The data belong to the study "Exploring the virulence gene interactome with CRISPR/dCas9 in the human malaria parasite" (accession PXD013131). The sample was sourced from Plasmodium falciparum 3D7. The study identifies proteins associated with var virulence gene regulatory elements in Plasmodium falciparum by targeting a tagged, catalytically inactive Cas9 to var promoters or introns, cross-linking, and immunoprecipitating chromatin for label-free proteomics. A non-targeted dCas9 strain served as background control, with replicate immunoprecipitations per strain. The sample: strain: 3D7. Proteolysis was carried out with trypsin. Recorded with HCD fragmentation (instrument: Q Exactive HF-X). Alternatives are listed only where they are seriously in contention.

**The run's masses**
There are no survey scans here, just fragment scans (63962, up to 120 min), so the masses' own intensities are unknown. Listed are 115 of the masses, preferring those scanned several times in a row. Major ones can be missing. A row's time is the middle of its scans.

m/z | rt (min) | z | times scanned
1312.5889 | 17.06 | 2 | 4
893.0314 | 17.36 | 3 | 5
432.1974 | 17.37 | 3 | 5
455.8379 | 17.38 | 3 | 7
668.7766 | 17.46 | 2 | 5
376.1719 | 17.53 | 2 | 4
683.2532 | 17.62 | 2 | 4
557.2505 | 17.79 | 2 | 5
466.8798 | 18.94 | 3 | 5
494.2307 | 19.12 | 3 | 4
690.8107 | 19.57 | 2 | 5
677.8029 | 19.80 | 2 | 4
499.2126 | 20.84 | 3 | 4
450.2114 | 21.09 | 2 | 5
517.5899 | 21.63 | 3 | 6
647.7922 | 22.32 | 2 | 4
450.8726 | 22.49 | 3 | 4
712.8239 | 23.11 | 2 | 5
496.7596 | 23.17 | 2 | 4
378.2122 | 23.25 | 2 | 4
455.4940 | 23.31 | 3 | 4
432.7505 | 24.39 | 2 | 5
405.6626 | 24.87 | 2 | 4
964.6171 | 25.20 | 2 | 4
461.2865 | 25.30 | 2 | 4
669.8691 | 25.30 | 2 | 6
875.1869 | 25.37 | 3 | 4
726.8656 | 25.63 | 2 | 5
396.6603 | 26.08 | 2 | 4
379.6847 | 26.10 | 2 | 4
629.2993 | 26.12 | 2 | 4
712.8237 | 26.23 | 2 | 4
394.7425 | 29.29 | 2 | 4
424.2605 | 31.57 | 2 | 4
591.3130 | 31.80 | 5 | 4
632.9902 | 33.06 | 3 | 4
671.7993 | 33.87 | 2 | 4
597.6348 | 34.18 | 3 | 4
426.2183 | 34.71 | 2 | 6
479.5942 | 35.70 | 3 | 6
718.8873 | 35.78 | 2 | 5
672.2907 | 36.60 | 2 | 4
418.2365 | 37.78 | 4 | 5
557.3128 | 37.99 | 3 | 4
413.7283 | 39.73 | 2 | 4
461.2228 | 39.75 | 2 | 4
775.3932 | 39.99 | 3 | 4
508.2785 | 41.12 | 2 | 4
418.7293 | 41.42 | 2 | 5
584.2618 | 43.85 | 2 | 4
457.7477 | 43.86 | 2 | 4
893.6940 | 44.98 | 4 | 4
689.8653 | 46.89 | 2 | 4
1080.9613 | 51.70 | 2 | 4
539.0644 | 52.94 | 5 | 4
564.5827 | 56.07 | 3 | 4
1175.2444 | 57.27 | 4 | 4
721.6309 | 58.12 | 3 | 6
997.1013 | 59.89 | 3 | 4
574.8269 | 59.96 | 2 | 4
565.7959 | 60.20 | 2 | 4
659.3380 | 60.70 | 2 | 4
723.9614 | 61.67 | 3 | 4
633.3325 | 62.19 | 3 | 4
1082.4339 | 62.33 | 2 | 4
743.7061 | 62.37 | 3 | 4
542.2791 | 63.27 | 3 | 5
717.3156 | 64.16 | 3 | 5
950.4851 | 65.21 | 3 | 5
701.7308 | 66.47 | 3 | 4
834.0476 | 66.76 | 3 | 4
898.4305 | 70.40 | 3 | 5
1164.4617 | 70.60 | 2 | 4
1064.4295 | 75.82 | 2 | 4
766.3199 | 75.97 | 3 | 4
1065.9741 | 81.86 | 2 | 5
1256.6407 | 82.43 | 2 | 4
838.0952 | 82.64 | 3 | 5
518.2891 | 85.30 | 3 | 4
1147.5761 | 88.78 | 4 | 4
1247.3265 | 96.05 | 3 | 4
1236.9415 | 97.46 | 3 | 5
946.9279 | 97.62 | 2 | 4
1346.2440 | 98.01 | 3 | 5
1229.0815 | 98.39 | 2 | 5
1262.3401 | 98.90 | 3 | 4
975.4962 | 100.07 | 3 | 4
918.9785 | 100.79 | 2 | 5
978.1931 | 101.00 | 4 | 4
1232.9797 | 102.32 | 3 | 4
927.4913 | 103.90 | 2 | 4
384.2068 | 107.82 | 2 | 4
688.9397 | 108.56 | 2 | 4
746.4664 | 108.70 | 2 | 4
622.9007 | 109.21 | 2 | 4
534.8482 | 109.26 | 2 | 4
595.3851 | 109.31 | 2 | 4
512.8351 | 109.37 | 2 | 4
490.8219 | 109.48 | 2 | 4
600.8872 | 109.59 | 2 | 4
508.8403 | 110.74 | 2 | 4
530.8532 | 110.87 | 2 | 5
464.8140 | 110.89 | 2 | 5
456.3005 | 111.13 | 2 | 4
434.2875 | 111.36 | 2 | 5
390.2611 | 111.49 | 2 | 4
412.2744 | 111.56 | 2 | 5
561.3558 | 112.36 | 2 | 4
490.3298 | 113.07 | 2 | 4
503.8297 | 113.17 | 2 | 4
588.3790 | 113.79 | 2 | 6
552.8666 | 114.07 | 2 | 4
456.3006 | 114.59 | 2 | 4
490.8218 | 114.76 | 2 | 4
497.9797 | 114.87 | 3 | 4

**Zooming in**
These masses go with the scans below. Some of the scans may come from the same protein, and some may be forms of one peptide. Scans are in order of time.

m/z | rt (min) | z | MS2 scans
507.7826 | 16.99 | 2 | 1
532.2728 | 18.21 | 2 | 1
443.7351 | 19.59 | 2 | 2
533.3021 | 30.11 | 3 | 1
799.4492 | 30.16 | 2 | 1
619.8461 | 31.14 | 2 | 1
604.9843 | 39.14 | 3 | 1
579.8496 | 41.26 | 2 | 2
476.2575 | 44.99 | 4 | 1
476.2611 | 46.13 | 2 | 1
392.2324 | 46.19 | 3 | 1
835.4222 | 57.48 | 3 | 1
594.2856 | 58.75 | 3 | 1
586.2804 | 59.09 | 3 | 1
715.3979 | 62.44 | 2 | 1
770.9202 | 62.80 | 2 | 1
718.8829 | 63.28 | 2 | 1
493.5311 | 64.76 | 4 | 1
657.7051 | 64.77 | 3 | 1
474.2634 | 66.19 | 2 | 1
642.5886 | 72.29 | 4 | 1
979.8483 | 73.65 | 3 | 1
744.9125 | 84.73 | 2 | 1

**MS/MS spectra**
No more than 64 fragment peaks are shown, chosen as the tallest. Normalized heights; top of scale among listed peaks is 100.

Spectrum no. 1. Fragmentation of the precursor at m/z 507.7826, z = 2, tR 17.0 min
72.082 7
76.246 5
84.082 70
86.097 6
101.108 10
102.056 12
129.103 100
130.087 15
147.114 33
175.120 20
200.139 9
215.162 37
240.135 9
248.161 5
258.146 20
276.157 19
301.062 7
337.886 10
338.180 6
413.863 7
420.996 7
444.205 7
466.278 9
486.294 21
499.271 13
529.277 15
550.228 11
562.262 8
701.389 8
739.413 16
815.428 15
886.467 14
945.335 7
Call: KANGGTPIEK (secure, 99%)
Peaks accounted for:
72.082 7 ?
76.246 5 ?
84.082 70 Imm-K-NH3
86.097 6 Imm-L/I
101.108 10 a1
102.056 12 Imm-E
129.103 100 y1-H2O
130.087 15 y1-NH3
147.114 33 y1
175.120 20 ?
200.139 9 b2
215.162 37 ?
240.135 9 ?
248.161 5 ?
258.146 20 y2-H2O
276.157 19 y2
301.062 7 ?
337.886 10 ?
338.180 6 ?
413.863 7 ?
420.996 7 ?
444.205 7 ?
466.278 9 ?
486.294 21 y4
499.271 13 precursor-NH3++
529.277 15 b6
550.228 11 ?
562.262 8 ?
701.389 8 y7
739.413 16 b8
815.428 15 y8
886.467 14 y9
945.335 7 ?

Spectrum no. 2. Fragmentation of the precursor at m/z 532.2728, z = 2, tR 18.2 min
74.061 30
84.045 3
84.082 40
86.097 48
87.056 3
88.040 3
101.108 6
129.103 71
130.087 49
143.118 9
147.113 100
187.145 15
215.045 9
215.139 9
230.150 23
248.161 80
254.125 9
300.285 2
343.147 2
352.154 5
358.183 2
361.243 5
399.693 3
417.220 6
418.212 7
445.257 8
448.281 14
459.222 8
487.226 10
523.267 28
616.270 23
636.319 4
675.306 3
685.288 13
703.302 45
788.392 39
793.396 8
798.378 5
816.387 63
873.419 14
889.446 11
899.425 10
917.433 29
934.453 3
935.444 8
Call: NRSEESLTK (secure, 99%)
Peaks accounted for:
74.061 30 Imm-T
84.045 3 Imm-E-H2O
84.082 40 Imm-K-NH3
86.097 48 Imm-L/I
87.056 3 a1
88.040 3 ?
101.108 6 Imm-K
129.103 71 y1-H2O
130.087 49 y1-NH3
143.118 9 ?
147.113 100 y1
187.145 15 int(LT-CO)
215.045 9 ?
215.139 9 int(LT)
230.150 23 y2-H2O
248.161 80 y2
254.125 9 b2-NH3
300.285 2 ?
343.147 2 b6-H2O++
352.154 5 b6++
358.183 2 b3
361.243 5 y3
399.693 3 b7-H2O++
417.220 6 ?
418.212 7 ?
445.257 8 ?
448.281 14 y4
459.222 8 b8++
487.226 10 b4
523.267 28 precursor-H2O++
616.270 23 b5
636.319 4 ?
675.306 3 a6
685.288 13 b6-H2O
703.302 45 b6
788.392 39 a7
793.396 8 y7
798.378 5 b7-H2O
816.387 63 b7
873.419 14 ?
889.446 11 ?
899.425 10 b8-H2O
917.433 29 b8
934.453 3 ?
935.444 8 ?

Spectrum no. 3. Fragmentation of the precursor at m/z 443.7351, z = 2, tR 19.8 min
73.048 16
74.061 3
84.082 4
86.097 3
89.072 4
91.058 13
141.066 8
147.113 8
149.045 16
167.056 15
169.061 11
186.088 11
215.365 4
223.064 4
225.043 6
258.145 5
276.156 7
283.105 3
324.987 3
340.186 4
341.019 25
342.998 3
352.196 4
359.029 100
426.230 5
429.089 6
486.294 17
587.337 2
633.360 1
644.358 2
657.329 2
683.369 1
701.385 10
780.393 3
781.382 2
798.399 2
Relative to scan 1, this peptide measures about 128.10 Da lighter. Shared peaks include scan 1's y1, y2, y4 and y7.
Call: ANGGTPIEK (secure, 99%)
Peaks accounted for:
73.048 16 ?
74.061 3 Imm-T
84.082 4 Imm-K-NH3
86.097 3 Imm-L/I
89.072 4 ?
91.058 13 ?
141.066 8 ?
147.113 8 y1
149.045 16 ?
167.056 15 ?
169.061 11 b2-NH3
186.088 11 b2
215.365 4 ?
223.064 4 ?
225.043 6 ?
258.145 5 y2-H2O
276.156 7 y2
283.105 3 b4-NH3
324.987 3 ?
340.186 4 int(PIE)
341.019 25 ?
342.998 3 ?
352.196 4 ?
359.029 100 ?
426.230 5 ?
429.089 6 ?
486.294 17 y4
587.337 2 y5
633.360 1 ?
644.358 2 y6
657.329 2 ?
683.369 1 y7-H2O
701.385 10 y7
780.393 3 ?
781.382 2 ?
798.399 2 y8-NH3

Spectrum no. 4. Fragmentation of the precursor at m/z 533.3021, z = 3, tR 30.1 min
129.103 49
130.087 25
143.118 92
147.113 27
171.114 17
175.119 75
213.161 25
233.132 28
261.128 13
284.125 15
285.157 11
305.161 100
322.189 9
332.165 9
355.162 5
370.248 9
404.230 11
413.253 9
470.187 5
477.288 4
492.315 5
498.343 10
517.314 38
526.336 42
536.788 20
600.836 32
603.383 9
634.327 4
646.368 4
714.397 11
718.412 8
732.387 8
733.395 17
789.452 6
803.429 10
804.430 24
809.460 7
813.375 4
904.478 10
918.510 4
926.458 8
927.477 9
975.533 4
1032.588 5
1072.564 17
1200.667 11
Call: KGIGGIPADADKNTIK (probable, 90%)
Peaks accounted for:
129.103 49 y1-H2O
130.087 25 y1-NH3
143.118 92 ?
147.113 27 y1
171.114 17 ?
175.119 75 ?
213.161 25 ?
233.132 28 ?
261.128 13 ?
284.125 15 int(PAD)
285.157 11 int(GIGG)
305.161 100 ?
322.189 9 ?
332.165 9 ?
355.162 5 int(PADA)
370.248 9 ?
404.230 11 ?
413.253 9 b5
470.187 5 int(PADAD)
477.288 4 ?
492.315 5 ?
498.343 10 a6
517.314 38 ?
526.336 42 b6
536.788 20 y10++
600.836 32 ?
603.383 9 y5
634.327 4 ?
646.368 4 ?
714.397 11 ?
718.412 8 y6
732.387 8 ?
733.395 17 ?
789.452 6 y7
803.429 10 ?
804.430 24 ?
809.460 7 b9
813.375 4 ?
904.478 10 y8
918.510 4 ?
926.458 8 ?
927.477 9 ?
975.533 4 ?
1032.588 5 ?
1072.564 17 y10
1200.667 11 ?

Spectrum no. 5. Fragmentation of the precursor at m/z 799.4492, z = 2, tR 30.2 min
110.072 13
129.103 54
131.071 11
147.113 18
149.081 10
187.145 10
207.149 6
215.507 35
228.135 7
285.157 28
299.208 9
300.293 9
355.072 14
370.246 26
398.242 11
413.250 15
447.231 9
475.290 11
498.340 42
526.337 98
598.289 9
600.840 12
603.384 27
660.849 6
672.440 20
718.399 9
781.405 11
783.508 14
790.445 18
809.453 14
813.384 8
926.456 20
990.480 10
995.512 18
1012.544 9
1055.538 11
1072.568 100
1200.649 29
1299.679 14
Same neutral mass as scan 4, in a different charge state and at about the same time. The peaks in common include that scan's b5, b6, b9, y1, y5, y6 and y10.
Call: KGIGGIPADADKNTIK (secure, 99%)
Peaks accounted for:
110.072 13 ?
129.103 54 y1-H2O
131.071 11 ?
147.113 18 y1
149.081 10 ?
187.145 10 ?
207.149 6 ?
215.507 35 ?
228.135 7 int(GIG)
285.157 28 int(GIGG)
299.208 9 b3
300.293 9 ?
355.072 14 ?
370.246 26 ?
398.242 11 ?
413.250 15 b5
447.231 9 ?
475.290 11 y4
498.340 42 a6
526.337 98 b6
598.289 9 ?
600.840 12 ?
603.384 27 y5
660.849 6 b14-H2O++
672.440 20 ?
718.399 9 y6
781.405 11 ?
783.508 14 ?
790.445 18 precursor-H2O++
809.453 14 b9
813.384 8 ?
926.456 20 ?
990.480 10 ?
995.512 18 b11
1012.544 9 ?
1055.538 11 y10-NH3
1072.568 100 y10
1200.649 29 ?
1299.679 14 y13

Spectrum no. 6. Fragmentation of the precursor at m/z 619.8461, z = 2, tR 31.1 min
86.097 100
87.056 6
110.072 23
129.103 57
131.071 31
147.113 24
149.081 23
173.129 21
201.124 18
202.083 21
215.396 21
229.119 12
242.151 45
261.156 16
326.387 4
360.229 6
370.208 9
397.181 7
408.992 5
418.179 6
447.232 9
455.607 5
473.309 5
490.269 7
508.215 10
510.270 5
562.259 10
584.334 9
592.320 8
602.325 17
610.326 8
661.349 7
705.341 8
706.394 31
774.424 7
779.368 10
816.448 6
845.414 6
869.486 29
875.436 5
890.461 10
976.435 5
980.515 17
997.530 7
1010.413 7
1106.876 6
Call: IQQPNNALVNK (probable, 95%)
Peaks accounted for:
86.097 100 Imm-L/I
87.056 6 Imm-N
110.072 23 ?
129.103 57 y1-H2O
131.071 31 ?
147.113 24 y1
149.081 23 ?
173.129 21 ?
201.124 18 ?
202.083 21 ?
215.396 21 ?
229.119 12 ?
242.151 45 b2
261.156 16 y2
326.387 4 ?
360.229 6 y3
370.208 9 b3
397.181 7 int(PNNA)
408.992 5 ?
418.179 6 ?
447.232 9 ?
455.607 5 ?
473.309 5 y4
490.269 7 ?
508.215 10 ?
510.270 5 int(PNNAL)
562.259 10 ?
584.334 9 ?
592.320 8 ?
602.325 17 ?
610.326 8 ?
661.349 7 ?
705.341 8 ?
706.394 31 ?
774.424 7 ?
779.368 10 ?
816.448 6 ?
845.414 6 ?
869.486 29 y8
875.436 5 ?
890.461 10 ?
976.435 5 ?
980.515 17 y9-NH3
997.530 7 ?
1010.413 7 ?
1106.876 6 ?

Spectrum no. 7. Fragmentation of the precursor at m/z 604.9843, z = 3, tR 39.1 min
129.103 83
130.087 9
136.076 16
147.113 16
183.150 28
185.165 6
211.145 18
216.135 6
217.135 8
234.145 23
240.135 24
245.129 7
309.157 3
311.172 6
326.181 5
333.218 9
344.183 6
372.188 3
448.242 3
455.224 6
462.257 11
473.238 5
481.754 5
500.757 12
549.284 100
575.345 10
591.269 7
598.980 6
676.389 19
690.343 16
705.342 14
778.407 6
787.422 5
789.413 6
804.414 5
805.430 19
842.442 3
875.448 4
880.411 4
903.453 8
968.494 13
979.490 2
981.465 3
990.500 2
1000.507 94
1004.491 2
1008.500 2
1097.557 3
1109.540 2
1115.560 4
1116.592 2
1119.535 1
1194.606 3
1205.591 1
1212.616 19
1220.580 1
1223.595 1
Call: EKNTKPFYETIEVSK (secure, 99%)
Peaks accounted for:
129.103 83 y1-H2O
130.087 9 y1-NH3
136.076 16 Imm-Y
147.113 16 y1
183.150 28 ?
185.165 6 ?
211.145 18 ?
216.135 6 y2-H2O
217.135 8 int(PF-CO)
234.145 23 y2
240.135 24 b2-H2O
245.129 7 int(PF)
309.157 3 ?
311.172 6 ?
326.181 5 ?
333.218 9 y3
344.183 6 int(ETI)
372.188 3 b3
448.242 3 ?
455.224 6 b4-H2O
462.257 11 y4
473.238 5 b4
481.754 5 ?
500.757 12 ?
549.284 100 y9-H2O++
575.345 10 y5
591.269 7 ?
598.980 6 precursor-H2O+++
676.389 19 y6
690.343 16 ?
705.342 14 ?
778.407 6 y13++
787.422 5 y7-H2O
789.413 6 ?
804.414 5 ?
805.430 19 y7
842.442 3 ?
875.448 4 ?
880.411 4 ?
903.453 8 ?
968.494 13 y8
979.490 2 ?
981.465 3 ?
990.500 2 b8-H2O
1000.507 94 ?
1004.491 2 ?
1008.500 2 ?
1097.557 3 y9-H2O
1109.540 2 ?
1115.560 4 y9
1116.592 2 ?
1119.535 1 ?
1194.606 3 y10-H2O
1205.591 1 ?
1212.616 19 y10
1220.580 1 ?
1223.595 1 ?

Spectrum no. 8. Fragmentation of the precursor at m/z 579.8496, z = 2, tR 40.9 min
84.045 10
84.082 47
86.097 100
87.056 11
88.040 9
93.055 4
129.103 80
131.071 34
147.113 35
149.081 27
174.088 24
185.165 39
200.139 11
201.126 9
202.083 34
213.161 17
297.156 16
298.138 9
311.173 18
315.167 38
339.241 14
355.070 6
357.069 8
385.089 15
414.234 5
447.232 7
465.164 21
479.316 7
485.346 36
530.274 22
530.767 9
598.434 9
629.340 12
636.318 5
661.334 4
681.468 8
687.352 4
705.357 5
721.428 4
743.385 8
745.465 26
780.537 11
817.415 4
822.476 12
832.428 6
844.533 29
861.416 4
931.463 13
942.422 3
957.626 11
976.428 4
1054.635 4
Call: NSLVM(+15.99)IPLKK (secure, 99%)
Peaks accounted for:
84.045 10 ?
84.082 47 Imm-K-NH3
86.097 100 Imm-L/I
87.056 11 a1
88.040 9 ?
93.055 4 ?
129.103 80 y1-H2O
131.071 34 ?
147.113 35 y1
149.081 27 ?
174.088 24 a2
185.165 39 int(LV-CO)
200.139 11 ?
201.126 9 int(SL)
202.083 34 b2
213.161 17 int(LV)
297.156 16 b3-H2O
298.138 9 b3-NH3
311.173 18 ?
315.167 38 b3
339.241 14 int(PLK)
355.070 6 ?
357.069 8 ?
385.089 15 ?
414.234 5 b4
447.232 7 ?
465.164 21 ?
479.316 7 y8++
485.346 36 y4
530.274 22 ?
530.767 9 ?
598.434 9 y5
629.340 12 ?
636.318 5 ?
661.334 4 ?
681.468 8 y6-CH4SO
687.352 4 ?
705.357 5 ?
721.428 4 ?
743.385 8 ?
745.465 26 y6
780.537 11 y7-CH4SO
817.415 4 ?
822.476 12 ?
832.428 6 ?
844.533 29 y7
861.416 4 ?
931.463 13 ?
942.422 3 ?
957.626 11 y8
976.428 4 ?
1054.635 4 ?

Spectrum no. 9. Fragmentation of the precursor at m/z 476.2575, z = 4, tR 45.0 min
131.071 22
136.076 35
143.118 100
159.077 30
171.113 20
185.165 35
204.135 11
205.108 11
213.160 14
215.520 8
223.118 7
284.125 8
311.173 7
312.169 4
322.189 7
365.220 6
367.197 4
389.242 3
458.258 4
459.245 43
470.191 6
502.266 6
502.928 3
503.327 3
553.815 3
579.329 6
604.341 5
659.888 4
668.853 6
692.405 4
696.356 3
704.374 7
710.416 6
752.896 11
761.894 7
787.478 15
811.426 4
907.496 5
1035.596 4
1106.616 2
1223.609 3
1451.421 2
Call: GIGGIPADADKNTIKEFR (secure, 99%)
Peaks accounted for:
131.071 22 ?
136.076 35 ?
143.118 100 a2
159.077 30 ?
171.113 20 b2
185.165 35 ?
204.135 11 ?
205.108 11 ?
213.160 14 ?
215.520 8 ?
223.118 7 ?
284.125 8 int(PAD)
311.173 7 ?
312.169 4 ?
322.189 7 y2
365.220 6 ?
367.197 4 ?
389.242 3 ?
458.258 4 ?
459.245 43 ?
470.191 6 int(PADAD)
502.266 6 y13+++
502.928 3 ?
503.327 3 ?
553.815 3 ?
579.329 6 y4
604.341 5 ?
659.888 4 ?
668.853 6 y11++
692.405 4 y5
696.356 3 ?
704.374 7 y12++
710.416 6 ?
752.896 11 y13++
761.894 7 ?
787.478 15 ?
811.426 4 ?
907.496 5 y7
1035.596 4 y8
1106.616 2 ?
1223.609 3 ?
1451.421 2 ?

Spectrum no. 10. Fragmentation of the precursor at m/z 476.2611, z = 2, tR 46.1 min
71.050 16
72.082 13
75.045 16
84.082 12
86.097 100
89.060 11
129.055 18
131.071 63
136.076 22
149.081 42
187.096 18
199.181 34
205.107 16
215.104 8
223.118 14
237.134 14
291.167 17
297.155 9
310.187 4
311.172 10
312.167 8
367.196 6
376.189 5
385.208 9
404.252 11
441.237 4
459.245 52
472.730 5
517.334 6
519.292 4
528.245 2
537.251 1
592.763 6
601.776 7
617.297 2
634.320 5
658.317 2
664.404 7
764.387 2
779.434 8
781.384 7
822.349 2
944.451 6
Call: ATDFLISGK (secure, 99%)
Peaks accounted for:
71.050 16 ?
72.082 13 ?
75.045 16 ?
84.082 12 Imm-K-NH3
86.097 100 Imm-L/I
89.060 11 ?
129.055 18 ?
131.071 63 ?
136.076 22 ?
149.081 42 ?
187.096 18 ?
199.181 34 ?
205.107 16 ?
215.104 8 ?
223.118 14 ?
237.134 14 ?
291.167 17 y3
297.155 9 ?
310.187 4 ?
311.172 10 ?
312.167 8 ?
367.196 6 ?
376.189 5 int(DFL)
385.208 9 ?
404.252 11 y4
441.237 4 ?
459.245 52 ?
472.730 5 ?
517.334 6 y5
519.292 4 ?
528.245 2 ?
537.251 1 ?
592.763 6 ?
601.776 7 ?
617.297 2 ?
634.320 5 ?
658.317 2 ?
664.404 7 y6
764.387 2 ?
779.434 8 y7
781.384 7 ?
822.349 2 ?
944.451 6 ?
Probably mixed in: LIEEYFDRESK (3+), giving y4 519.292, y5 634.320, y6 781.384, y7 944.451

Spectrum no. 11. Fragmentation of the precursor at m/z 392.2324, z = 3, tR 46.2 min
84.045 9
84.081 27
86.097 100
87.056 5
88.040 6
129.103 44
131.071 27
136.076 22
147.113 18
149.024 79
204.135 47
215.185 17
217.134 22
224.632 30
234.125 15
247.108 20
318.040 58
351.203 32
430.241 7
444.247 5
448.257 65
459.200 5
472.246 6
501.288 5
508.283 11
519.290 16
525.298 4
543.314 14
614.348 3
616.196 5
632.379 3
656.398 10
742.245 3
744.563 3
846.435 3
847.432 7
Call: VKDISLAPFGK (secure, 99%)
Peaks accounted for:
84.045 9 ?
84.081 27 Imm-K-NH3
86.097 100 Imm-L/I
87.056 5 ?
88.040 6 Imm-D
129.103 44 y1-H2O
131.071 27 ?
136.076 22 ?
147.113 18 y1
149.024 79 ?
204.135 47 y2
215.185 17 ?
217.134 22 ?
224.632 30 y4++
234.125 15 ?
247.108 20 ?
318.040 58 ?
351.203 32 y3
430.241 7 ?
444.247 5 int(KDIS)
448.257 65 y4
459.200 5 ?
472.246 6 ?
501.288 5 ?
508.283 11 ?
519.290 16 y5
525.298 4 ?
543.314 14 b5
614.348 3 ?
616.196 5 ?
632.379 3 y6
656.398 10 b6
742.245 3 ?
744.563 3 ?
846.435 3 ?
847.432 7 ?

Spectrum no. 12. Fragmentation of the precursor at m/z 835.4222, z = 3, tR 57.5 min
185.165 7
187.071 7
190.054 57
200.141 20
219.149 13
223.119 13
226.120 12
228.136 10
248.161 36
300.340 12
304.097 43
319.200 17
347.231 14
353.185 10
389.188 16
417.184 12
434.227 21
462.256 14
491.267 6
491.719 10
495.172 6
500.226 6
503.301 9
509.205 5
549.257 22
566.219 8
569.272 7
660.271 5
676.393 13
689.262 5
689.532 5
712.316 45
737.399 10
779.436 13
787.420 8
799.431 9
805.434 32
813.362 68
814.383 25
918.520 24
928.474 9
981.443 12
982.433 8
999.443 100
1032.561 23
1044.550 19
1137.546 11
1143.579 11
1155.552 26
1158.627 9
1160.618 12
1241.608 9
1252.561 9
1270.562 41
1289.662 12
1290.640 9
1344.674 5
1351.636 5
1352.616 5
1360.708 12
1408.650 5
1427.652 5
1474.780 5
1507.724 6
Call: (+42.01)-M(+15.99)NINEKDKLAEQNLETLDVTK (secure, 99%)
Peaks accounted for:
185.165 7 ?
187.071 7 ?
190.054 57 b1
200.141 20 ?
219.149 13 ?
223.119 13 y4-NH3++
226.120 12 ?
228.136 10 ?
248.161 36 y2
300.340 12 ?
304.097 43 b2
319.200 17 ?
347.231 14 y3
353.185 10 b3-CH4SO
389.188 16 a3
417.184 12 b3
434.227 21 ?
462.256 14 y4
491.267 6 ?
491.719 10 ?
495.172 6 ?
500.226 6 ?
503.301 9 ?
509.205 5 ?
549.257 22 ?
566.219 8 ?
569.272 7 ?
660.271 5 b5
676.393 13 y6
689.262 5 ?
689.532 5 ?
712.316 45 ?
737.399 10 y13++
779.436 13 ?
787.420 8 y7-H2O
799.431 9 ?
805.434 32 y7
813.362 68 ?
814.383 25 ?
918.520 24 y8
928.474 9 ?
981.443 12 ?
982.433 8 ?
999.443 100 ?
1032.561 23 y9
1044.550 19 y18++
1137.546 11 ?
1143.579 11 ?
1155.552 26 ?
1158.627 9 ?
1160.618 12 y10
1241.608 9 ?
1252.561 9 ?
1270.562 41 ?
1289.662 12 y11
1290.640 9 ?
1344.674 5 ?
1351.636 5 ?
1352.616 5 ?
1360.708 12 y12
1408.650 5 ?
1427.652 5 ?
1474.780 5 ?
1507.724 6 ?

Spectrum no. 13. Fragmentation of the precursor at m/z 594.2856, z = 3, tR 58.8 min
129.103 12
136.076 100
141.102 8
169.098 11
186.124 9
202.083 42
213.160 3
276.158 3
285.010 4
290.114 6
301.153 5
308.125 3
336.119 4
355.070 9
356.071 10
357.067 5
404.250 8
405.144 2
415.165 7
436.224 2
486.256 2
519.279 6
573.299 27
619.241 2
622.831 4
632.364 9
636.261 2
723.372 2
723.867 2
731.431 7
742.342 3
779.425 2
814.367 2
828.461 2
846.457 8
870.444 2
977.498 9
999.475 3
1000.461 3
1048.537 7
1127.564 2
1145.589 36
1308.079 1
Call: DGYSNVPAMDVLDKEK (secure, 99%)
Peaks accounted for:
129.103 12 y1-H2O
136.076 100 Imm-Y
141.102 8 int(PA-CO)
169.098 11 int(PA)
186.124 9 ?
202.083 42 int(SN)
213.160 3 int(VL)
276.158 3 y2
285.010 4 ?
290.114 6 ?
301.153 5 int(SNV)
308.125 3 a3
336.119 4 b3
355.070 9 ?
356.071 10 ?
357.067 5 ?
404.250 8 y3
405.144 2 b4-H2O
415.165 7 int(PAMD)
436.224 2 ?
486.256 2 int(LDKE)
519.279 6 y4
573.299 27 y10++
619.241 2 b6-NH3
622.831 4 y11++
632.364 9 y5
636.261 2 b6
723.372 2 y13++
723.867 2 y13++ M+1
731.431 7 y6
742.342 3 ?
779.425 2 ?
814.367 2 ?
828.461 2 ?
846.457 8 y7
870.444 2 ?
977.498 9 y8
999.475 3 ?
1000.461 3 ?
1048.537 7 y9
1127.564 2 ?
1145.589 36 y10
1308.079 1 ?

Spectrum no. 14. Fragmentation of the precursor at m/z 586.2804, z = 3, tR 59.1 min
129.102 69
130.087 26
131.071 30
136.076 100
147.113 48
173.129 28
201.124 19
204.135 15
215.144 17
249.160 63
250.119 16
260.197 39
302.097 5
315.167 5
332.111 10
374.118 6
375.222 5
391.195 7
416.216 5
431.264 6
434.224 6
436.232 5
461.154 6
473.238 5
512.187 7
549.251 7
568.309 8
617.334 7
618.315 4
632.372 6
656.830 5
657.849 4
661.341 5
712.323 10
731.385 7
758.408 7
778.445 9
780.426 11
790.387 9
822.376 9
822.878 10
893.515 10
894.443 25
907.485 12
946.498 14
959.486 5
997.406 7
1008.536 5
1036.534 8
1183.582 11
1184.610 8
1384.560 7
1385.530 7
Call: LSDEEFEEFQKDIK (secure, 99%)
Peaks accounted for:
129.102 69 y1-H2O
130.087 26 y1-NH3
131.071 30 ?
136.076 100 ?
147.113 48 y1
173.129 28 a2
201.124 19 b2
204.135 15 ?
215.144 17 ?
249.160 63 ?
250.119 16 ?
260.197 39 y2
302.097 5 ?
315.167 5 ?
332.111 10 int(SDE)
374.118 6 int(DEE)
375.222 5 y3
391.195 7 ?
416.216 5 ?
431.264 6 ?
434.224 6 ?
436.232 5 ?
461.154 6 int(SDEE)
473.238 5 ?
512.187 7 ?
549.251 7 ?
568.309 8 ?
617.334 7 ?
618.315 4 ?
632.372 6 ?
656.830 5 y10++
657.849 4 ?
661.341 5 ?
712.323 10 ?
731.385 7 ?
758.408 7 ?
778.445 9 y6
780.426 11 ?
790.387 9 ?
822.376 9 y13++
822.878 10 y13++ M+1
893.515 10 ?
894.443 25 ?
907.485 12 y7
946.498 14 ?
959.486 5 ?
997.406 7 ?
1008.536 5 ?
1036.534 8 y8
1183.582 11 y9
1184.610 8 ?
1384.560 7 ?
1385.530 7 ?

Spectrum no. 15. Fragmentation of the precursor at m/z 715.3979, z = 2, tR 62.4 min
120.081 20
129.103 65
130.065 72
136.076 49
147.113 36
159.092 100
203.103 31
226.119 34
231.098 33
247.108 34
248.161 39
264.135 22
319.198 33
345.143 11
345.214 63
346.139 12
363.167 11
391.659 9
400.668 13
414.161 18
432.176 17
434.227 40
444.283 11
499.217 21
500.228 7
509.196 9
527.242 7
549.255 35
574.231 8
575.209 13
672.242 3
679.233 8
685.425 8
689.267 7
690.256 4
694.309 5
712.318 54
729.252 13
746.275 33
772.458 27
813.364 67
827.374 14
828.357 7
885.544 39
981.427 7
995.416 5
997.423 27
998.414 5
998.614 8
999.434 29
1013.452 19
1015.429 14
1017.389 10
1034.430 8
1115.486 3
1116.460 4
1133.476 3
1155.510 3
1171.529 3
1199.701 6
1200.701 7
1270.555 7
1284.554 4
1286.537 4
Call: TENSILSLQVPTK (secure, 99%)
Peaks accounted for:
120.081 20 ?
129.103 65 y1-H2O
130.065 72 ?
136.076 49 ?
147.113 36 y1
159.092 100 ?
203.103 31 a2
226.119 34 ?
231.098 33 b2
247.108 34 ?
248.161 39 y2
264.135 22 ?
319.198 33 ?
345.143 11 b3
345.214 63 y3
346.139 12 ?
363.167 11 ?
391.659 9 ?
400.668 13 ?
414.161 18 b4-H2O
432.176 17 b4
434.227 40 ?
444.283 11 y4
499.217 21 ?
500.228 7 ?
509.196 9 ?
527.242 7 b5-H2O
549.255 35 ?
574.231 8 ?
575.209 13 ?
672.242 3 ?
679.233 8 ?
685.425 8 y6
689.267 7 ?
690.256 4 ?
694.309 5 ?
712.318 54 ?
729.252 13 ?
746.275 33 ?
772.458 27 y7
813.364 67 ?
827.374 14 ?
828.357 7 ?
885.544 39 y8
981.427 7 ?
995.416 5 ?
997.423 27 ?
998.414 5 ?
998.614 8 ?
999.434 29 ?
1013.452 19 ?
1015.429 14 ?
1017.389 10 ?
1034.430 8 ?
1115.486 3 ?
1116.460 4 ?
1133.476 3 ?
1155.510 3 ?
1171.529 3 ?
1199.701 6 y11
1200.701 7 y11 M+1
1270.555 7 ?
1284.554 4 ?
1286.537 4 ?

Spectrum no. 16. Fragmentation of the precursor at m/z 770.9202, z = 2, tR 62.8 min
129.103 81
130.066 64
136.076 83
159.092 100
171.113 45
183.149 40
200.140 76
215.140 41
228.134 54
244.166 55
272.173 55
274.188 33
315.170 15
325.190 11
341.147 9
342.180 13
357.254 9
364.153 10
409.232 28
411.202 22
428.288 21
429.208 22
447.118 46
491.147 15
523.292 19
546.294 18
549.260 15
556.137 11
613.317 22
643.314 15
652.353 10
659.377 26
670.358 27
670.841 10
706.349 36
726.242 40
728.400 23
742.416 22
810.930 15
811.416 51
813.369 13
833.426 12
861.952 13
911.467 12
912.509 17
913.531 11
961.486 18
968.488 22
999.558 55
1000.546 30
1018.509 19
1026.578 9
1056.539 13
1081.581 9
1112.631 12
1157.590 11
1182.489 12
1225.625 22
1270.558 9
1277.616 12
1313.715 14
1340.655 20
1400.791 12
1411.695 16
Call: NINSISGIGNVDIPK (secure, 99%)
Peaks accounted for:
129.103 81 y1-H2O
130.066 64 ?
136.076 83 ?
159.092 100 ?
171.113 45 ?
183.149 40 ?
200.140 76 a2
215.140 41 ?
228.134 54 b2
244.166 55 y2
272.173 55 ?
274.188 33 ?
315.170 15 int(INS)
325.190 11 ?
341.147 9 ?
342.180 13 b3
357.254 9 y3
364.153 10 ?
409.232 28 ?
411.202 22 b4-H2O
428.288 21 ?
429.208 22 b4
447.118 46 ?
491.147 15 ?
523.292 19 ?
546.294 18 ?
549.260 15 ?
556.137 11 ?
613.317 22 ?
643.314 15 ?
652.353 10 ?
659.377 26 ?
670.358 27 ?
670.841 10 ?
706.349 36 ?
726.242 40 ?
728.400 23 ?
742.416 22 y7
810.930 15 ?
811.416 51 ?
813.369 13 ?
833.426 12 ?
861.952 13 ?
911.467 12 ?
912.509 17 y9
913.531 11 ?
961.486 18 ?
968.488 22 ?
999.558 55 y10
1000.546 30 ?
1018.509 19 ?
1026.578 9 ?
1056.539 13 ?
1081.581 9 ?
1112.631 12 y11
1157.590 11 ?
1182.489 12 ?
1225.625 22 ?
1270.558 9 ?
1277.616 12 ?
1313.715 14 y13
1340.655 20 ?
1400.791 12 ?
1411.695 16 ?

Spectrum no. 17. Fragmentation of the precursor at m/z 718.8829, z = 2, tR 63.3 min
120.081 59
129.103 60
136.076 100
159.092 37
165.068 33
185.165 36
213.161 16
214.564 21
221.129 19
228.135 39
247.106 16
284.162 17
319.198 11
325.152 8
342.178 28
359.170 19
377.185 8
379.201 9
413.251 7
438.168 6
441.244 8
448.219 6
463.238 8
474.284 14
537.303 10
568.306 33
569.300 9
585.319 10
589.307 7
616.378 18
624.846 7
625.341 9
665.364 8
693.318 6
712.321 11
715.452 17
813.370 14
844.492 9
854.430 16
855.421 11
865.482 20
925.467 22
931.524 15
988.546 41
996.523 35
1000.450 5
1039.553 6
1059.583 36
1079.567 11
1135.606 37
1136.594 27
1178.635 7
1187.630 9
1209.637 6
Call: LNNVMSLQNLYK (secure, 99%)
Peaks accounted for:
120.081 59 ?
129.103 60 y1-H2O
136.076 100 Imm-Y
159.092 37 ?
165.068 33 ?
185.165 36 ?
213.161 16 ?
214.564 21 ?
221.129 19 ?
228.135 39 b2
247.106 16 ?
284.162 17 ?
319.198 11 ?
325.152 8 b3-NH3
342.178 28 b3
359.170 19 ?
377.185 8 ?
379.201 9 ?
413.251 7 a4
438.168 6 ?
441.244 8 b4
448.219 6 ?
463.238 8 ?
474.284 14 ?
537.303 10 y4
568.306 33 ?
569.300 9 ?
585.319 10 ?
589.307 7 ?
616.378 18 ?
624.846 7 ?
625.341 9 ?
665.364 8 y5
693.318 6 ?
712.321 11 ?
715.452 17 ?
813.370 14 ?
844.492 9 ?
854.430 16 ?
855.421 11 ?
865.482 20 y7
925.467 22 ?
931.524 15 ?
988.546 41 ?
996.523 35 y8
1000.450 5 ?
1039.553 6 ?
1059.583 36 ?
1079.567 11 ?
1135.606 37 ?
1136.594 27 ?
1178.635 7 ?
1187.630 9 ?
1209.637 6 y10

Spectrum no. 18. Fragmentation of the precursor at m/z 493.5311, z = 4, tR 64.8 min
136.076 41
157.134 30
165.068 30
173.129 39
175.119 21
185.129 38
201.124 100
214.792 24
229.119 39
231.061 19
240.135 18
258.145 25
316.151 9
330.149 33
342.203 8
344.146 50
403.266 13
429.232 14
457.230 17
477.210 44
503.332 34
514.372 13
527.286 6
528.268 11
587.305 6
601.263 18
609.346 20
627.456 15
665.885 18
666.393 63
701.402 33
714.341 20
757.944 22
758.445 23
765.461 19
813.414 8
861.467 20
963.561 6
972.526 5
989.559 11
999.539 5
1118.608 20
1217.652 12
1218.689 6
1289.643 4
Call: IDDIIAIVEKEESIKQK (secure, 99%)
Peaks accounted for:
136.076 41 ?
157.134 30 int(IA-CO)
165.068 30 ?
173.129 39 ?
175.119 21 ?
185.129 38 int(IA)
201.124 100 a2
214.792 24 ?
229.119 39 b2
231.061 19 int(DD)
240.135 18 ?
258.145 25 y2-NH3
316.151 9 a3
330.149 33 ?
342.203 8 int(DII)
344.146 50 b3
403.266 13 y3
429.232 14 a4
457.230 17 b4
477.210 44 ?
503.332 34 ?
514.372 13 ?
527.286 6 ?
528.268 11 ?
587.305 6 ?
601.263 18 ?
609.346 20 y10++
627.456 15 ?
665.885 18 y11++
666.393 63 ?
701.402 33 y12++
714.341 20 ?
757.944 22 y13++
758.445 23 y13++ M+1
765.461 19 ?
813.414 8 ?
861.467 20 y7
963.561 6 ?
972.526 5 y8-NH3
989.559 11 y8
999.539 5 ?
1118.608 20 y9
1217.652 12 ?
1218.689 6 ?
1289.643 4 ?

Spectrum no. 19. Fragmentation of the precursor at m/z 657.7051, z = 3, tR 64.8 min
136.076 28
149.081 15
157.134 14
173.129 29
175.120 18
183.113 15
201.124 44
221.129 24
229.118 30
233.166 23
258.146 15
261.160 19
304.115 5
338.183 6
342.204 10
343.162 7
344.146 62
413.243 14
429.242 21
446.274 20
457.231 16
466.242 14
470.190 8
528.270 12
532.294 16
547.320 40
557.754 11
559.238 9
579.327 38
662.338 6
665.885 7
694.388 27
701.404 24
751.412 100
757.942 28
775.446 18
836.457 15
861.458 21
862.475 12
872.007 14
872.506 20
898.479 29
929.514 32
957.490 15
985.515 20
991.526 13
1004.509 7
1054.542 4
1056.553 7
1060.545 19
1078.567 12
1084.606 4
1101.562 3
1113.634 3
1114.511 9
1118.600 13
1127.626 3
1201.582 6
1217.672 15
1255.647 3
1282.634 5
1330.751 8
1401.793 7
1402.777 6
Same neutral mass as scan 18, in a different charge state and at about the same time. The peaks in common include that scan's b2, b3, b4, y7, y9, y11++, y12++ and y13++.
Call: IDDIIAIVEKEESIKQK (secure, 99%)
Peaks accounted for:
136.076 28 ?
149.081 15 ?
157.134 14 ?
173.129 29 ?
175.120 18 ?
183.113 15 ?
201.124 44 a2
221.129 24 ?
229.118 30 b2
233.166 23 ?
258.146 15 y2-NH3
261.160 19 ?
304.115 5 ?
338.183 6 ?
342.204 10 int(DII)
343.162 7 ?
344.146 62 b3
413.243 14 int(DIIA)
429.242 21 ?
446.274 20 ?
457.231 16 b4
466.242 14 ?
470.190 8 ?
528.270 12 ?
532.294 16 ?
547.320 40 b10-NH3++
557.754 11 ?
559.238 9 ?
579.327 38 ?
662.338 6 ?
665.885 7 y11++
694.388 27 ?
701.404 24 y12++
751.412 100 ?
757.942 28 y13++
775.446 18 ?
836.457 15 ?
861.458 21 y7
862.475 12 ?
872.007 14 y15++
872.506 20 y15++ M+1
898.479 29 ?
929.514 32 y16++
957.490 15 ?
985.515 20 ?
991.526 13 ?
1004.509 7 ?
1054.542 4 ?
1056.553 7 ?
1060.545 19 ?
1078.567 12 ?
1084.606 4 ?
1101.562 3 ?
1113.634 3 ?
1114.511 9 ?
1118.600 13 y9
1127.626 3 ?
1201.582 6 ?
1217.672 15 y10
1255.647 3 ?
1282.634 5 ?
1330.751 8 y11
1401.793 7 y12
1402.777 6 ?

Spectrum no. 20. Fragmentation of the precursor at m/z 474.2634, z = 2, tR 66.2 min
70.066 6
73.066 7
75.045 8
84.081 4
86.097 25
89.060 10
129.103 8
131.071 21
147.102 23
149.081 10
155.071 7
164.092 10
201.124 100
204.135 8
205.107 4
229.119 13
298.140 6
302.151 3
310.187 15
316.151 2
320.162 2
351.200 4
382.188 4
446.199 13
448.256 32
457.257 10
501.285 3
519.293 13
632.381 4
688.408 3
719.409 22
Compared with scan 11, this peptide measures about 227.16 Da lighter. The peaks in common include scan 11's y2, y3, y4, y5 and y6. Shifted by that mass: scan 11's b5 to 316.151 (b3 here).
Call: DISLAPFGK (secure, 99%)
Peaks accounted for:
70.066 6 Imm-P
73.066 7 ?
75.045 8 ?
84.081 4 Imm-K-NH3
86.097 25 Imm-L/I
89.060 10 ?
129.103 8 y1-H2O
131.071 21 ?
147.102 23 ?
149.081 10 ?
155.071 7 ?
164.092 10 ?
201.124 100 a2
204.135 8 y2
205.107 4 ?
229.119 13 b2
298.140 6 b3-H2O
302.151 3 int(PFG)
310.187 15 ?
316.151 2 b3
320.162 2 ?
351.200 4 y3
382.188 4 ?
446.199 13 ?
448.256 32 y4
457.257 10 ?
501.285 3 ?
519.293 13 y5
632.381 4 y6
688.408 3 ?
719.409 22 y7

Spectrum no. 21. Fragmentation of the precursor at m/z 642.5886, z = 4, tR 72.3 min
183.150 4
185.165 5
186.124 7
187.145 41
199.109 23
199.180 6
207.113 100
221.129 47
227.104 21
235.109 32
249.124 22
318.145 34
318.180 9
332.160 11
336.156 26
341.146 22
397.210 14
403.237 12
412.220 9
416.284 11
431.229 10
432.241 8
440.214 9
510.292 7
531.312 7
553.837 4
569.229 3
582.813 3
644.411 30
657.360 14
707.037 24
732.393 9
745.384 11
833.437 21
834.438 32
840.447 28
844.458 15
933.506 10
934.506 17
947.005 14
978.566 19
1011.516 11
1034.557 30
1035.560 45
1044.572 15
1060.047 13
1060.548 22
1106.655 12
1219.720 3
Call: SFTLPENVSEDEIKATFKDGVLK (secure, 99%)
Peaks accounted for:
183.150 4 ?
185.165 5 ?
186.124 7 ?
187.145 41 ?
199.109 23 ?
199.180 6 ?
207.113 100 a2
221.129 47 ?
227.104 21 ?
235.109 32 b2
249.124 22 ?
318.145 34 b3-H2O
318.180 9 ?
332.160 11 ?
336.156 26 b3
341.146 22 int(PEN)
397.210 14 ?
403.237 12 ?
412.220 9 ?
416.284 11 y4
431.229 10 b4-H2O
432.241 8 ?
440.214 9 int(PENV)
510.292 7 ?
531.312 7 y5
553.837 4 y10++
569.229 3 ?
582.813 3 ?
644.411 30 ?
657.360 14 ?
707.037 24 y19+++
732.393 9 ?
745.384 11 ?
833.437 21 ?
834.438 32 ?
840.447 28 y15++
844.458 15 ?
933.506 10 ?
934.506 17 ?
947.005 14 y17++
978.566 19 y9
1011.516 11 y18++
1034.557 30 ?
1035.560 45 ?
1044.572 15 ?
1060.047 13 y19++
1060.548 22 y19++ M+1
1106.655 12 y10
1219.720 3 y11

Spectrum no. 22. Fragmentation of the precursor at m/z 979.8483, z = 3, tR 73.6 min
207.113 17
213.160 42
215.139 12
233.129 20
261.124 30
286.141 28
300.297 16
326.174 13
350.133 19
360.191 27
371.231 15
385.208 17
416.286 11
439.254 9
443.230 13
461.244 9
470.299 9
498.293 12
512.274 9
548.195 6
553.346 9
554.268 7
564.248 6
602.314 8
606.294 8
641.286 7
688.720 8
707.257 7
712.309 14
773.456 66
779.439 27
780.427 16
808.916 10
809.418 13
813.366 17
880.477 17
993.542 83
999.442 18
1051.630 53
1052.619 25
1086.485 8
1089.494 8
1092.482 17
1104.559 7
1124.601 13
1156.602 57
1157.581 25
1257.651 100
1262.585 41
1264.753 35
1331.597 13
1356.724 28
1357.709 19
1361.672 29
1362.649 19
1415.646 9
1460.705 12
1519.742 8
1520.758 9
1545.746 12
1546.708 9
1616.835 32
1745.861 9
Call: SFDVNKPGEDIETLQGGVAGGSILHGVLK (probable, 90%)
Peaks accounted for:
207.113 17 a2
213.160 42 ?
215.139 12 ?
233.129 20 ?
261.124 30 ?
286.141 28 ?
300.297 16 ?
326.174 13 ?
350.133 19 b3
360.191 27 ?
371.231 15 ?
385.208 17 ?
416.286 11 y4
439.254 9 ?
443.230 13 ?
461.244 9 ?
470.299 9 ?
498.293 12 ?
512.274 9 ?
548.195 6 ?
553.346 9 y5
554.268 7 ?
564.248 6 ?
602.314 8 ?
606.294 8 ?
641.286 7 ?
688.720 8 ?
707.257 7 ?
712.309 14 ?
773.456 66 ?
779.439 27 ?
780.427 16 ?
808.916 10 ?
809.418 13 ?
813.366 17 ?
880.477 17 ?
993.542 83 ?
999.442 18 ?
1051.630 53 y11
1052.619 25 ?
1086.485 8 ?
1089.494 8 b10
1092.482 17 ?
1104.559 7 ?
1124.601 13 ?
1156.602 57 ?
1157.581 25 ?
1257.651 100 ?
1262.585 41 ?
1264.753 35 y14
1331.597 13 b12
1356.724 28 ?
1357.709 19 ?
1361.672 29 ?
1362.649 19 ?
1415.646 9 b13-NH3
1460.705 12 ?
1519.742 8 ?
1520.758 9 ?
1545.746 12 b14
1546.708 9 ?
1616.835 32 ?
1745.861 9 ?
Probably mixed in: IVEPYVTYGYPTLSTVR (2+), giving b2 213.160, b4 439.254, y7 773.456, y9 993.542, y10 1156.602, y11 1257.651, y12 1356.724, y14 1616.835

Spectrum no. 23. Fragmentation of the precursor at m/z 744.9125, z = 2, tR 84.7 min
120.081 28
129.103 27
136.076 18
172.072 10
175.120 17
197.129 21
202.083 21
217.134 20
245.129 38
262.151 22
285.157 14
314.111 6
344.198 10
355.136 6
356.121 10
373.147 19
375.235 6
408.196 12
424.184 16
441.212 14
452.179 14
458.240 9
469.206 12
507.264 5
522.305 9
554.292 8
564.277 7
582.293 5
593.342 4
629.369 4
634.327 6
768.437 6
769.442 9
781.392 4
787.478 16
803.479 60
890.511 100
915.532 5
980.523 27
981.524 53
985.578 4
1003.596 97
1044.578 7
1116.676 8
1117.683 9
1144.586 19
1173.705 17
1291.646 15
Call: SNNGLLSPLAFISR (secure, 99%)
Peaks accounted for:
120.081 28 Imm-F
129.103 27 ?
136.076 18 ?
172.072 10 int(NG)
175.120 17 y1
197.129 21 ?
202.083 21 b2
217.134 20 ?
245.129 38 ?
262.151 22 y2
285.157 14 int(NGL)
314.111 6 ?
344.198 10 ?
355.136 6 b4-H2O
356.121 10 b4-NH3
373.147 19 b4
375.235 6 y3
408.196 12 ?
424.184 16 ?
441.212 14 ?
452.179 14 ?
458.240 9 ?
469.206 12 b5-NH3
507.264 5 ?
522.305 9 y4
554.292 8 ?
564.277 7 ?
582.293 5 b6-NH3
593.342 4 y5
629.369 4 int(PLAFIS)
634.327 6 ?
768.437 6 ?
769.442 9 ?
781.392 4 ?
787.478 16 ?
803.479 60 y7
890.511 100 y8
915.532 5 ?
980.523 27 ?
981.524 53 ?
985.578 4 y9-H2O
1003.596 97 y9
1044.578 7 ?
1116.676 8 y10
1117.683 9 y10 M+1
1144.586 19 ?
1173.705 17 y11
1291.646 15 ?

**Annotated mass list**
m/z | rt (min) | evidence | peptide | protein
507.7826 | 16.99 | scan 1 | KANGGTPIEK | 60S ribosomal protein L13 (Q8IAX6)
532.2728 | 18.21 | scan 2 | NRSEESLTK | 60S ribosomal protein L13 (Q8IAX6)
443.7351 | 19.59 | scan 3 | ANGGTPIEK | 60S ribosomal protein L13 (Q8IAX6)
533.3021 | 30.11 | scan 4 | KGIGGIPADADKNTIK | 60S ribosomal protein L13 (Q8IAX6)
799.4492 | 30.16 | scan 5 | KGIGGIPADADKNTIK | 60S ribosomal protein L13 (Q8IAX6)
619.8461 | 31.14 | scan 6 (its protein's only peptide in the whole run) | IQQPNNALVNK | Nucleoporin NUP221, putative (Q8I398) (rests on one peptide)
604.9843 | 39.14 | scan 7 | EKNTKPFYETIEVSK | 60S ribosomal protein L13 (Q8IAX6)
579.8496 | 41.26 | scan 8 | NSLVM(+15.99)IPLKK | 60S ribosomal protein L13 (Q8IAX6)
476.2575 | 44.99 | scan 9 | GIGGIPADADKNTIKEFR | 60S ribosomal protein L13 (Q8IAX6)
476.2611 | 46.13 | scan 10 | ATDFLISGK | PFE1050w
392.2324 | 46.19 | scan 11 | VKDISLAPFGK | PFE1050w
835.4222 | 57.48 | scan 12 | (+42.01)-M(+15.99)NINEKDKLAEQNLETLDVTK | protein-synthesizing GTPase (Q8ILY9)
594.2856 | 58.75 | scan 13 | DGYSNVPAMDVLDKEK | Small heat shock protein, putative (Q8IES0)
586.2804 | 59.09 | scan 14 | LSDEEFEEFQKDIK | Vacuole membrane protein 1, putative (Q8IK92)
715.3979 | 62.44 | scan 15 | TENSILSLQVPTK | RNA-binding protein, putative (Q8IBU0)
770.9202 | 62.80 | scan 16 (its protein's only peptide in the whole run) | NINSISGIGNVDIPK | Parasitophorous vacuolar protein 1 (Q8II72) (rests on one peptide)
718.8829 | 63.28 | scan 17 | LNNVMSLQNLYK | RNA-binding protein, putative (Q8IBU0)
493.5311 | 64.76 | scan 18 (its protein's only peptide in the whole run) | IDDIIAIVEKEESIKQK | Uncharacterized protein (Q8IJE1) (rests on one peptide)
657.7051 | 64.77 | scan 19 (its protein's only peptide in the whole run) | IDDIIAIVEKEESIKQK | Uncharacterized protein (Q8IJE1) (rests on one peptide)
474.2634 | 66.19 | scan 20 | DISLAPFGK | PFE1050w
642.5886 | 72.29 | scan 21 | SFTLPENVSEDEIKATFKDGVLK | Small heat shock protein, putative (Q8IES0)
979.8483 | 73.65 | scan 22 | SFDVNKPGEDIETLQGGVAGGSILHGVLK | protein-synthesizing GTPase (Q8ILY9)
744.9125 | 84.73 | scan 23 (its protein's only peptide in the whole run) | SNNGLLSPLAFISR | ER membrane protein complex subunit 3 (Q8IDA3) (rests on one peptide)

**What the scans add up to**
- Scans 1, 2, 3, 4, 5, 7, 8 and 9: 7 peptides of 60S ribosomal protein L13 (PF3D7_0814000, Q8IAX6). These scans cover residues 43-52, 102-110, 120-129, 134-152 and 164-178 of its 215 residues.
- Scans 10, 11 and 20: 3 peptides of Adenosylhomocysteinase (PFE1050w, P50250). These scans cover residues 8-18 and 250-258 of its 479 residues.
- Scans 12 and 22: 2 peptides of protein-synthesizing GTPase (PF3D7_1410600, Q8ILY9). These scans cover residues 1-21 and 255-283 of its 465 residues.
- Scans 13 and 21: 2 peptides of Small heat shock protein, putative (PF3D7_1304500, Q8IES0). These scans cover residues 98-113 and 170-192 of its 211 residues.
- Scans 15 and 17: 2 peptides of RNA-binding protein, putative (PF3D7_0716000, Q8IBU0). These scans cover residues 618-629 and 880-892 of its 1125 residues.